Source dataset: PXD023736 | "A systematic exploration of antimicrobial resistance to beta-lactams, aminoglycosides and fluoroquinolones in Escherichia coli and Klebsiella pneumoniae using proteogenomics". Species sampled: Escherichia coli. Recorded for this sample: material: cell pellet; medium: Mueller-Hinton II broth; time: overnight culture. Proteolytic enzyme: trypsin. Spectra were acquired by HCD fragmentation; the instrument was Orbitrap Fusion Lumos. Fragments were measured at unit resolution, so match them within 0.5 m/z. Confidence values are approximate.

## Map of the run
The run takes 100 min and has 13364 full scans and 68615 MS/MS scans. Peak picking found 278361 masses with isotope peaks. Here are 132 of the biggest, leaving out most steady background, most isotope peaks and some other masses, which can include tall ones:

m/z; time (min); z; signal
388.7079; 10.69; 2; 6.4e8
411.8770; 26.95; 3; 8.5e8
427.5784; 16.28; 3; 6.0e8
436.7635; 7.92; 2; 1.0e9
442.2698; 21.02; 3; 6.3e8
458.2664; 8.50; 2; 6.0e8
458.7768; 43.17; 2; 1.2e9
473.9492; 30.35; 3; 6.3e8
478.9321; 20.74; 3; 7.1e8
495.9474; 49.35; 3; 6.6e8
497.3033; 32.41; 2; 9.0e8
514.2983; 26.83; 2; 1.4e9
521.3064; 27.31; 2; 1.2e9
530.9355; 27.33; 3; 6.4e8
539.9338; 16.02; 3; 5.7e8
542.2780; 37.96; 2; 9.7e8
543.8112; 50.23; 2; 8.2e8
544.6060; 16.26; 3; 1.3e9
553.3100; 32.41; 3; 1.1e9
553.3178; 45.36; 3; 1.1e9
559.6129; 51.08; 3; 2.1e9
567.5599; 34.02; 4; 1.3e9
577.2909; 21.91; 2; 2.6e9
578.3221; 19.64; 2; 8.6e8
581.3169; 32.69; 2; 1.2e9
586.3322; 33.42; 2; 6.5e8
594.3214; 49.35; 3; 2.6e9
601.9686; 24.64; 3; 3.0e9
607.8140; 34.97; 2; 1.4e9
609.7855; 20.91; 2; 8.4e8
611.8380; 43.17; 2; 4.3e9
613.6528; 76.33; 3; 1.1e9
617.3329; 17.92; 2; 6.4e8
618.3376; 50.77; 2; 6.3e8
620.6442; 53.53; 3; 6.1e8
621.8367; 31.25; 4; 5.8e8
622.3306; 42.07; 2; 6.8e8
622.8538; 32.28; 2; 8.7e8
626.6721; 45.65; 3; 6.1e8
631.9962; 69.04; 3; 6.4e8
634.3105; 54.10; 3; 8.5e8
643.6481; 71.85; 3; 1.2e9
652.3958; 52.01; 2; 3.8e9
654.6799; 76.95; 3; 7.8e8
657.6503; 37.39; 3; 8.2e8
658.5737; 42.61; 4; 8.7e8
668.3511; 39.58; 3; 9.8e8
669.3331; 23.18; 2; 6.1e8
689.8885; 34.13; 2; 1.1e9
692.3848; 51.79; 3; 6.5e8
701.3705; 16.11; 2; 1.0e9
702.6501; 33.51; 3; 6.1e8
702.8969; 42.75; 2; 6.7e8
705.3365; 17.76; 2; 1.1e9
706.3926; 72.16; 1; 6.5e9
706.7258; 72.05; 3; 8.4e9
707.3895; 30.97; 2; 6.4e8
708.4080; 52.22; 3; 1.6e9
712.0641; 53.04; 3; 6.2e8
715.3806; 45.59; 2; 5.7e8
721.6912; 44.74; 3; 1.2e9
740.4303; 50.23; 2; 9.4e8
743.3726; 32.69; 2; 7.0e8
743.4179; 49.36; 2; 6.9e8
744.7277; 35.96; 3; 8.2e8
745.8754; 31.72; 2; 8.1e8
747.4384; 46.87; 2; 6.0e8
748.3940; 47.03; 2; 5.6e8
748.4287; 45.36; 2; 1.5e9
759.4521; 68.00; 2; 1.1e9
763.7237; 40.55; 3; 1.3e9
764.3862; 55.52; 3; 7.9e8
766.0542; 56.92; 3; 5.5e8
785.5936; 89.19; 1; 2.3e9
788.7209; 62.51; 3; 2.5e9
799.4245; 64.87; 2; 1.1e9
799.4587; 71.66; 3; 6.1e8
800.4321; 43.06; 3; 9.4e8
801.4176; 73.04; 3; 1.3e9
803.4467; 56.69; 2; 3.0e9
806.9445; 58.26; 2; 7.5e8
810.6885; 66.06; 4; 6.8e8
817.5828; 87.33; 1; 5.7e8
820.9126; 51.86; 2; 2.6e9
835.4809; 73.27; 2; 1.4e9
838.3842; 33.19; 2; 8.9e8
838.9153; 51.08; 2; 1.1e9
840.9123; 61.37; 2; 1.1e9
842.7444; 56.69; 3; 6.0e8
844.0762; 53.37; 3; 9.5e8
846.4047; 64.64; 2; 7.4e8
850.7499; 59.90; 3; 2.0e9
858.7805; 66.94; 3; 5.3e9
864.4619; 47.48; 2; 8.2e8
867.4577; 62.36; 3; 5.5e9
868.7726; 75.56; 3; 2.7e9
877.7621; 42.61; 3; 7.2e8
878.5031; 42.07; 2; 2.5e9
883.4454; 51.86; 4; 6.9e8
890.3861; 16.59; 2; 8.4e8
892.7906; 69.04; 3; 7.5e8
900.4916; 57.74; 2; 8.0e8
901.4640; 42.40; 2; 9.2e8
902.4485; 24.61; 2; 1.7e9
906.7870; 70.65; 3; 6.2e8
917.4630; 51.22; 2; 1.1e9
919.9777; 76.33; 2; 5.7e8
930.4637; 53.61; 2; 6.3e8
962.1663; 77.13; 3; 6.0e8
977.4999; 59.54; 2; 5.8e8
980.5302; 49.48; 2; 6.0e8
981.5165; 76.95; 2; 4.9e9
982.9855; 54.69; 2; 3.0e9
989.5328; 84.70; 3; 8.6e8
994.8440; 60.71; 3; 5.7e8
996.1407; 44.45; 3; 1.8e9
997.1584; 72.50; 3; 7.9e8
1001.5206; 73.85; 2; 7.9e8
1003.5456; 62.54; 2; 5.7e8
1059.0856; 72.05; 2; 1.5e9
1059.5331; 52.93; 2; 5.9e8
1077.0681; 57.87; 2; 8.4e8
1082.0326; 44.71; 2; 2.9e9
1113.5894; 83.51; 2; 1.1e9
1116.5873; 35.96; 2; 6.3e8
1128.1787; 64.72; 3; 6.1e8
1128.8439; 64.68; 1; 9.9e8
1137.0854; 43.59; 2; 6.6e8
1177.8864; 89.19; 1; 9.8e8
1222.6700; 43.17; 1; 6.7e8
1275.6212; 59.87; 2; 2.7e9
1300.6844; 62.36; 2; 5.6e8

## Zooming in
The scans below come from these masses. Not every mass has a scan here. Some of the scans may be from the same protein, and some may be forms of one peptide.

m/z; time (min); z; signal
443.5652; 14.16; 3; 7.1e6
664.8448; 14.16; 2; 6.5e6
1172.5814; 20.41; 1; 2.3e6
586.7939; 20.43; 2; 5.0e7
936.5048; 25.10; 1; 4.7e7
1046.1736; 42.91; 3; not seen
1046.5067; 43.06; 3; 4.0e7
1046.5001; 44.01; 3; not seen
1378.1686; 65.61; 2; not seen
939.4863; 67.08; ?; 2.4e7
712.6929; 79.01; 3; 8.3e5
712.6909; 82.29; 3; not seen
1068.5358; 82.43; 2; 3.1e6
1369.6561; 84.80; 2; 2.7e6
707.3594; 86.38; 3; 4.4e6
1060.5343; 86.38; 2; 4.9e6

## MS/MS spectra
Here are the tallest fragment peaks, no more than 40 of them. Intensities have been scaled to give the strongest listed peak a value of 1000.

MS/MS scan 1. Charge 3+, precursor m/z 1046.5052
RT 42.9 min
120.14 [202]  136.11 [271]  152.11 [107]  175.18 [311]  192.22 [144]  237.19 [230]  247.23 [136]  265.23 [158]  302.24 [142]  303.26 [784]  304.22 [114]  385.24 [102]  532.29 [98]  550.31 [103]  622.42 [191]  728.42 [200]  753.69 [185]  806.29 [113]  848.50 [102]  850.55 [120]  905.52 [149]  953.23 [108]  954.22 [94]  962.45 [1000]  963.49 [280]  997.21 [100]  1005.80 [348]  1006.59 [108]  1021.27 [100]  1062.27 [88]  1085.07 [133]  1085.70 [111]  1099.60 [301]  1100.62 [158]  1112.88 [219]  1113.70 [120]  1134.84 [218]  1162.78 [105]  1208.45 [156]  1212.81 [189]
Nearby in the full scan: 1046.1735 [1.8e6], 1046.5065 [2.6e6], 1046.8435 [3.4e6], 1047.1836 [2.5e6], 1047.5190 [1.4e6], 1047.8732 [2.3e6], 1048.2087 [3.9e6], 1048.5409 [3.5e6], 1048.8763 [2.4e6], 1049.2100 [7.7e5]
Peaks accounted for:
- y1+, 175.18
- y2+, 303.26
- y2++, 152.11
- y5+, 622.42
- y7+, 848.50
- y8+, 905.52
- y10+, 1099.60
- y10++, 550.31
- y11+, 1212.81
- y13++, 728.42
- y15++, 806.29
- y19++, 1005.80
- y22++, 1162.78
- b2+, 265.23
- y19-H2O++, 997.21
- b2-H2O+, 247.23
- a2+, 237.19
- y9+ or y18++, 962.45
- imm. F, 120.14
- imm. Y, 136.11
- y10+ iso1, 1100.62
Leading candidate: YTFDGETVTLSPSQGVN(deam)QLHGGPEGFDKR (confidence 0.35); else YTFDGETVTLSPSQGVNQLHGGPEGFDKR at M+1 (confidence 0.30); else YTFDGETVTLSPSQGVNQ(deam)LHGGPEGFDKR (confidence 0.25)
From: Aldose 1-epimerase (galM, P0A9C3)

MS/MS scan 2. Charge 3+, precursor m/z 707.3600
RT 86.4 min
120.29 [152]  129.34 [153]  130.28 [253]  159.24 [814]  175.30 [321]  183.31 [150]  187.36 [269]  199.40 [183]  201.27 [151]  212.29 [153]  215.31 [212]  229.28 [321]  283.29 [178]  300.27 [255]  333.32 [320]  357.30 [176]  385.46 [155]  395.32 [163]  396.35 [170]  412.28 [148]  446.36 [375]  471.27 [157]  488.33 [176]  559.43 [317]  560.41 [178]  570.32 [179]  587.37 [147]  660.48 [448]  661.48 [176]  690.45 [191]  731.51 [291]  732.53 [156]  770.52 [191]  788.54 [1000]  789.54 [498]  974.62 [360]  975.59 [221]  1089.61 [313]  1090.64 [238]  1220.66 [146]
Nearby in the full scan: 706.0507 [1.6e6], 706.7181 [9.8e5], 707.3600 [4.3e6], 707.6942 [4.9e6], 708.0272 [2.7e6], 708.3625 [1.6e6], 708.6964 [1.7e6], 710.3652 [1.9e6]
Peaks accounted for:
- y1+, 175.30
- y3+, 333.32
- y4+, 446.36
- y5+, 559.43
- y6+, 660.48
- y7+, 731.51
- y8+, 788.54
- y9+, 974.62
- y10+, 1089.61
- y11+, 1220.66
- b2+, 229.28
- b3+, 300.27
- b4+, 357.30
- b5+, 488.33
- b6+, 587.37
- b5-NH3+, 471.27
- b6-NH3+, 570.32
- a2+, 201.27
- y8-H2O+ or b8-NH3+, 770.52
- imm. W, 159.24
- y6+ iso1, 661.48
- y7+ iso1, 732.53
- y8+ iso1, 789.54
- y9+ iso1, 975.59
- y10+ iso1, 1090.64
Leading candidate: NNAGMVVTLMDWGATLLSAR (confidence 0.99)
From: Aldose 1-epimerase (galM, P0A9C3)

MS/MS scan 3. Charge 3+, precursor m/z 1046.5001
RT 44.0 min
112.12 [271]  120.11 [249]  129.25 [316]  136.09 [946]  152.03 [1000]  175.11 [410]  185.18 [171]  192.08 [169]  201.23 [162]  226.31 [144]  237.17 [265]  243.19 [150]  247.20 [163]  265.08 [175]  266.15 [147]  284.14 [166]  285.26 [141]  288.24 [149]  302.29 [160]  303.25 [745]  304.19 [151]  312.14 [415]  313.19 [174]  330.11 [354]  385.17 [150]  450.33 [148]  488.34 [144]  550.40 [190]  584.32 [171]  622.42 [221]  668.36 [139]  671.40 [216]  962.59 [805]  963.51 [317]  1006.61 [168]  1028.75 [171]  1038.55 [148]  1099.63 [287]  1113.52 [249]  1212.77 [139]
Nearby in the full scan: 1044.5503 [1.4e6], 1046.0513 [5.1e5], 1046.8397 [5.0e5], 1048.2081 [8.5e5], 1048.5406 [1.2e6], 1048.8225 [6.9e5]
Peaks accounted for:
- y1+, 175.11
- y2+, 303.25
- y5+, 622.42
- y5++, 312.14
- y9+, 962.59
- y10+, 1099.63
- y10++, 550.40
- y11+, 1212.77
- y21++, 1113.52
- b2+, 265.08
- b5+, 584.32
- b2-H2O+, 247.20
- a2+, 237.17
- y12++ or y19+++, 671.40
- imm. F, 120.11
- imm. Y, 136.09
Leading candidate: YTFDGETVTLSPSQGVNQ(deam)LHGGPEGFDKR (confidence 0.35); else YTFDGETVTLSPSQGVN(deam)QLHGGPEGFDKR (confidence 0.30); else YTFDGETVTLSPSQ(deam)GVNQLHGGPEGFDKR (confidence 0.15); else YTFDGETVTLSPSQGVNQLHGGPEGFDKR at M+1 (confidence 0.05)
From: Aldose 1-epimerase (galM, P0A9C3)

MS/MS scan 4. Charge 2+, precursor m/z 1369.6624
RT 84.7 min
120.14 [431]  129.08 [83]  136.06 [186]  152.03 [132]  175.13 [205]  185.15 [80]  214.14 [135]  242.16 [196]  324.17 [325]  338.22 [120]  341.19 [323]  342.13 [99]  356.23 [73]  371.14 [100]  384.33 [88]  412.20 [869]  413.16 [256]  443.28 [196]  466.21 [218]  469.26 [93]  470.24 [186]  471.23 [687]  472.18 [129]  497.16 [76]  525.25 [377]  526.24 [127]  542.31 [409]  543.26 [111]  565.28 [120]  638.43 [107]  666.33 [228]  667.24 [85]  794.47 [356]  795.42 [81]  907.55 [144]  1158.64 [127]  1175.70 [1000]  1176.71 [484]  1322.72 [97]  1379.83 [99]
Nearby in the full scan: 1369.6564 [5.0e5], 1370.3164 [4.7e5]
Peaks accounted for:
- y1+, 175.13
- y2+, 338.22
- y3+, 466.21
- y4+, 565.28
- y5+, 666.33
- y7+, 794.47
- y8+, 907.55
- y11+, 1175.70
- y12+, 1322.72
- y13+, 1379.83
- b3+, 324.17
- b4+, 471.23
- b5+, 542.31
- y11-NH3+, 1158.64
- b5-NH3+, 525.25
- b6-NH3+, 638.43
- a4+, 443.28
- imm. F, 120.14
- imm. Y, 136.06
- b4+ iso1, 472.18
- b5-NH3+ iso1, 526.24
- b5+ iso1, 543.26
- y5+ iso1, 667.24
- y7+ iso1, 795.42
- y11+ iso1, 1176.71
Leading candidate: (pyro)-QVLFALSSDDGDQGFPGNLGATVQYR (confidence 0.99)
From: Aldose 1-epimerase (galM, P0A9C3)

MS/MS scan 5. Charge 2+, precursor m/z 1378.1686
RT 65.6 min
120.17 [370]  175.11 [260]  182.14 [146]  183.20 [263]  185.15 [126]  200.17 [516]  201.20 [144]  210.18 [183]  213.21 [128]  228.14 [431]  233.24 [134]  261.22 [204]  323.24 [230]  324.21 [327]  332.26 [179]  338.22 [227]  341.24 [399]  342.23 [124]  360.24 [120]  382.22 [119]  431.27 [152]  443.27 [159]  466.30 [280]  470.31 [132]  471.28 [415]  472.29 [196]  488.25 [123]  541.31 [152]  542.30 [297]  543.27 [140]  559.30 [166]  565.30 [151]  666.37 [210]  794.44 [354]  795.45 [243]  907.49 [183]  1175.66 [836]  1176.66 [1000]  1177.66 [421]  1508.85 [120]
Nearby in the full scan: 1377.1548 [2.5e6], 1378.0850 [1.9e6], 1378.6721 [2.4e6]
Compared with scan 4, the neutral mass is about 17.01 Da heavier. Shared peaks include scan 4's y1+, y2+, y3+, y4+, y5+, y7+, y8+ and y11+. Shifted by that mass: scan 4's b3+ to 341.24, b4+ to 488.25, b5+ to 559.30.
Peaks accounted for:
- y1+, 175.11
- y2+, 338.22
- y3+, 466.30
- y4+, 565.30
- y5+, 666.37
- y7+, 794.44
- y8+, 907.49
- y11+, 1175.66
- b2+, 228.14
- b3+, 341.24
- b4+, 488.25
- b5+, 559.30
- b2-H2O+, 210.18
- b3-H2O+, 323.24
- b3-NH3+, 324.21
- b4-H2O+, 470.31
- b4-NH3+, 471.28
- b5-H2O+, 541.31
- b5-NH3+, 542.30
- a2+, 200.17
- imm. F, 120.17
- b5-NH3+ iso1, 543.27
Leading candidate: QVLFALSSDDGDQGFPGNLGATVQYR (confidence 0.90)
From: Aldose 1-epimerase (galM, P0A9C3)

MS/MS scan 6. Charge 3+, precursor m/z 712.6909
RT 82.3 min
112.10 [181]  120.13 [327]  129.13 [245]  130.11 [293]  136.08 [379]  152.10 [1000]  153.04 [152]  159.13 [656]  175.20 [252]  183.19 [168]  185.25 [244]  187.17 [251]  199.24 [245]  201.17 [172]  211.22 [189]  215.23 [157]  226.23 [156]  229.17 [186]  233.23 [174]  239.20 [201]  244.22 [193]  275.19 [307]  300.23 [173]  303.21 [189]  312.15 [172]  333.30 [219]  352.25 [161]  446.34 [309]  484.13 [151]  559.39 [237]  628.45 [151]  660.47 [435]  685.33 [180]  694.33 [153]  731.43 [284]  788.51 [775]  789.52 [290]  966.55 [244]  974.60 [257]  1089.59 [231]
Relative to scan 2, the neutral mass is about 15.99 Da heavier. The peaks in common include scan 2's y3+, y4+, y5+, y6+, y7+, y8+, y9+ and y10+.
Peaks accounted for:
- y1+, 175.20
- y3+, 333.30
- y4+, 446.34
- y5+, 559.39
- y6+, 660.47
- y7+, 731.43
- y8+, 788.51
- y9+, 974.60
- y10+, 1089.59
- b2+, 229.17
- b3+, 300.23
- b2-H2O+, 211.22
- b7-NH3+, 685.33
- b13-H2O++, 694.33
- a2+, 201.17
- imm. W, 159.13
Leading candidate: NNAGM(ox)VVTLMDWGATLLSAR (confidence 0.70); else NNAGMVVTLM(ox)DWGATLLSAR (confidence 0.30)
From: Aldose 1-epimerase (galM, P0A9C3)

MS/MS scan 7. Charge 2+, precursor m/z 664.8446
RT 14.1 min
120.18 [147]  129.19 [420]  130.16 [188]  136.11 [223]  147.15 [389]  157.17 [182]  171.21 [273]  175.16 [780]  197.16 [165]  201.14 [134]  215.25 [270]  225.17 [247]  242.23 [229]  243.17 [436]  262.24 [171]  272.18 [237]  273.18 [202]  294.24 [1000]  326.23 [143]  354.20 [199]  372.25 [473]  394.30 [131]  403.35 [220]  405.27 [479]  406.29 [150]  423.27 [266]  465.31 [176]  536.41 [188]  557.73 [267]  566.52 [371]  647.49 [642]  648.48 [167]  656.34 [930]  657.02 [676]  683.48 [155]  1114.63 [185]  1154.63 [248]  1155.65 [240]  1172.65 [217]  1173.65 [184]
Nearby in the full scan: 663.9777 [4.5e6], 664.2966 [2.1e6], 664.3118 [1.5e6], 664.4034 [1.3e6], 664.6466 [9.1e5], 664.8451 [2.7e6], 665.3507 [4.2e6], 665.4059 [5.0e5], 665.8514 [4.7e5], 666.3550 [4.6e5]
Peaks accounted for:
- y1+, 175.16
- y9+, 1172.65
- b5+, 683.48
- b9+, 1154.63
- y1-H2O+, 157.17
- y2-H2O+, 272.18
- b2-NH3+, 326.23
- b4-H2O+, 566.52
- a1+, 129.19
- y9+ iso1, 1173.65
Leading candidate: RWQIVNQNDR (confidence 0.90)
From: Aldose 1-epimerase (galM, P0A9C3)

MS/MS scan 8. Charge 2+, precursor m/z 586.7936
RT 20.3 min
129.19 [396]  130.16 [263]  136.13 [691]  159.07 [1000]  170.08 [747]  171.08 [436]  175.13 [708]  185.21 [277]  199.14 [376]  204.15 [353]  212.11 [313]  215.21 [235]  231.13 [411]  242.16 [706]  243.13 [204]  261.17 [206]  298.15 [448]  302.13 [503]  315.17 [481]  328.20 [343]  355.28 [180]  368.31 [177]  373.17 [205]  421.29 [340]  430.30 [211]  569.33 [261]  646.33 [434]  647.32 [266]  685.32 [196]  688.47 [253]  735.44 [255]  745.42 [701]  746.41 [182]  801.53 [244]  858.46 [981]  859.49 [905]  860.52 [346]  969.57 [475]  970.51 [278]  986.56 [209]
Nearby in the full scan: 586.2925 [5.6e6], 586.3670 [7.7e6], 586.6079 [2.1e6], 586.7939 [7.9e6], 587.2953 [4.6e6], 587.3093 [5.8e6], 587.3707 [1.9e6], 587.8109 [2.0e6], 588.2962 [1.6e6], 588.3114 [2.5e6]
Peaks accounted for:
- y1+, 175.13
- y5+, 646.33
- y6+, 745.42
- y6++, 373.17
- y7+, 858.46
- y8+, 986.56
- b2+, 315.17
- b2-NH3+, 298.15
- y6+ iso1, 746.41
Leading candidate: WQIVNQNDR (confidence 0.99)
From: Aldose 1-epimerase (galM, P0A9C3)

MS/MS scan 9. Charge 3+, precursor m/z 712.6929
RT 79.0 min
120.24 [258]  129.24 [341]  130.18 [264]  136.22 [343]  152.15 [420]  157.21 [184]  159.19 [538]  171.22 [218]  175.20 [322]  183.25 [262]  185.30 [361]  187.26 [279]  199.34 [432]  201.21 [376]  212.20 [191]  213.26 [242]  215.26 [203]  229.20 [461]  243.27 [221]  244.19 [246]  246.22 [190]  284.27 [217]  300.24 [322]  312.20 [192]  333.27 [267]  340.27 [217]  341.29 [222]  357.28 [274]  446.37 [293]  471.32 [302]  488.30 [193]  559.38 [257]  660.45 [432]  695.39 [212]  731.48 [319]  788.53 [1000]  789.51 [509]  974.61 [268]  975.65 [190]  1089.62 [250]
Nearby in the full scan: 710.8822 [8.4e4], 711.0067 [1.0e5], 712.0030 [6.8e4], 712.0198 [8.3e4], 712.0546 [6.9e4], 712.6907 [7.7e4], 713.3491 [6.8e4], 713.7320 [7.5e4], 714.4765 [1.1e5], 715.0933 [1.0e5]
Relative to scan 2, the neutral mass is about 16.00 Da heavier. Shared peaks include scan 2's y3+, y4+, y5+, y6+, y7+, y8+, y9+ and y10+.
Peaks accounted for:
- y1+, 175.20
- y2+, 246.22
- y3+, 333.27
- y4+, 446.37
- y5+, 559.38
- y6+, 660.45
- y7+, 731.48
- y8+, 788.53
- y9+, 974.61
- y10+, 1089.62
- b2+, 229.20
- b3+, 300.24
- b4+, 357.28
- b5+, 488.30
- y1-H2O+, 157.21
- b2-NH3+, 212.20
- b4-NH3+, 340.27
- a2+, 201.21
- imm. W, 159.19
- y9+ iso1, 975.65
Leading candidate: NNAGMVVTLM(ox)DWGATLLSAR (confidence 0.95)
From: Aldose 1-epimerase (galM, P0A9C3)

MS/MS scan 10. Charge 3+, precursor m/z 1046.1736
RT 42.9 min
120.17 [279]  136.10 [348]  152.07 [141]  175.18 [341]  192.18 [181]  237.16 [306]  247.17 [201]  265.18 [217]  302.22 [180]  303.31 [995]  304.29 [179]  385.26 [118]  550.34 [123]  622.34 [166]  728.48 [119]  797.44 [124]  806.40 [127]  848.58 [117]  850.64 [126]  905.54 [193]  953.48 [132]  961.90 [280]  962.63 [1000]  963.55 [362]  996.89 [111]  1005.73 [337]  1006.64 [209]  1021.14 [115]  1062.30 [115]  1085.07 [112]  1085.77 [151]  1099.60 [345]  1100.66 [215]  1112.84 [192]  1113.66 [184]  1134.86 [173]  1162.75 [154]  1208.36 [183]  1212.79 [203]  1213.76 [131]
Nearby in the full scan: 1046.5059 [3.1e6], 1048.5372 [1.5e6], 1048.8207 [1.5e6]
Peaks accounted for:
- y1+, 175.18
- y2+, 303.31
- y5+, 622.34
- y7+, 848.58
- y8+, 905.54
- y9+, 962.63
- y10+, 1099.60
- y10++, 550.34
- y15++, 806.40
- y18++, 961.90
- y19++, 1005.73
- y20++, 1062.30
- y21++, 1112.84
- b2+, 265.18
- b2-H2O+, 247.17
- a2+, 237.16
- y23++ or y11+, 1212.79
- imm. F, 120.17
- imm. Y, 136.10
- y9+ iso1, 963.55
- y10+ iso1, 1100.66
Leading candidate: YTFDGETVTLSPSQGVNQLHGGPEGFDKR (confidence 0.99)
From: Aldose 1-epimerase (galM, P0A9C3)

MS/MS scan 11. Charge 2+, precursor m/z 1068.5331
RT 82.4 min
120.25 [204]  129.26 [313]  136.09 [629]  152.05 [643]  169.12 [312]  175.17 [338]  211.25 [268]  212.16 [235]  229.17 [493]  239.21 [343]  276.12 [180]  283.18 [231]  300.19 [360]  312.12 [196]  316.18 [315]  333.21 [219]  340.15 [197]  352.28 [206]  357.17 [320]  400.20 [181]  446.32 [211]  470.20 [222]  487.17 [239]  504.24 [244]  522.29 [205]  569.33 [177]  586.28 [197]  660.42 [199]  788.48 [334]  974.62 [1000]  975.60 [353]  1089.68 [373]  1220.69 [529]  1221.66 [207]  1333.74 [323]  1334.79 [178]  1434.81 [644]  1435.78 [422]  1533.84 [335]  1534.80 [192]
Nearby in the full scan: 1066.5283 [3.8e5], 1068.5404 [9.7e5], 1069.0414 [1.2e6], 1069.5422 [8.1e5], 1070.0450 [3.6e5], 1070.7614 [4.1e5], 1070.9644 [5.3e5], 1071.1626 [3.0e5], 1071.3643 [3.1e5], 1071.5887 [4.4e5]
The same neutral mass as scan 9, at another charge, but 3 min later. A modification may sit on another residue here, which would move the fragments between the two sites. Recurring here: scan 9's b4+, y1+, y3+, y4+, y6+, y8+, y9+ and y10+.
Peaks accounted for:
- y1+, 175.17
- y3+, 333.21
- y4+, 446.32
- y6+, 660.42
- y8+, 788.48
- y9+, 974.62
- y10+, 1089.68
- y11+, 1220.69
- y12+, 1333.74
- y13+, 1434.81
- y14+, 1533.84
- b2+, 229.17
- b3+, 300.19
- b4+, 357.17
- b5+, 504.24
- y3-NH3+, 316.18
- b2-H2O+, 211.25
- b3-NH3+, 283.18
- b4-NH3+, 340.15
- b5-NH3+, 487.17
- b6-NH3+, 586.28
- y9+ iso1, 975.60
- y11+ iso1, 1221.66
- y12+ iso1, 1334.79
- y13+ iso1, 1435.78
- y14+ iso1, 1534.80
Leading candidate: NNAGM(ox)VVTLMDWGATLLSAR (confidence 0.99)
From: Aldose 1-epimerase (galM, P0A9C3)

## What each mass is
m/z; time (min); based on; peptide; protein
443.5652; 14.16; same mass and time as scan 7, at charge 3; RWQIVNQNDR; galM
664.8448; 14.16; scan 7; RWQIVNQNDR; galM
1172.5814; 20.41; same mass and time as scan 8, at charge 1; WQIVNQNDR; galM
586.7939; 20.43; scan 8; WQIVNQNDR; galM
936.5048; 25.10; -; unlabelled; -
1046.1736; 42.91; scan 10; YTFDGETVTLSPSQGVNQLHGGPEGFDKR; galM
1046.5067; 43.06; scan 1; YTFDGETVTLSPSQGVN(deam)QLHGGPEGFDKR (modification uncertain); galM
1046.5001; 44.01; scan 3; YTFDGETVTLSPSQGVNQ(deam)LHGGPEGFDKR (modification uncertain); galM
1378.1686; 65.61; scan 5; QVLFALSSDDGDQGFPGNLGATVQYR; galM
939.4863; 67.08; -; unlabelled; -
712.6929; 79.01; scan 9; NNAGMVVTLM(ox)DWGATLLSAR; galM
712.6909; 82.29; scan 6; NNAGM(ox)VVTLMDWGATLLSAR (site uncertain); galM
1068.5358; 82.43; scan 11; NNAGM(ox)VVTLMDWGATLLSAR; galM
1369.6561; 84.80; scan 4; (pyro)-QVLFALSSDDGDQGFPGNLGATVQYR; galM
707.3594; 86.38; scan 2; NNAGMVVTLMDWGATLLSAR; galM
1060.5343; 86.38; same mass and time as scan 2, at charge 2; NNAGMVVTLMDWGATLLSAR; galM

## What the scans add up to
- Scans 1, 2, 3, 4, 5, 6, 7, 8, 9, 10 and 11: 5 peptides of Aldose 1-epimerase (galM, P0A9C3). These scans cover residues 22-41 and 85-149 of its 346 residues.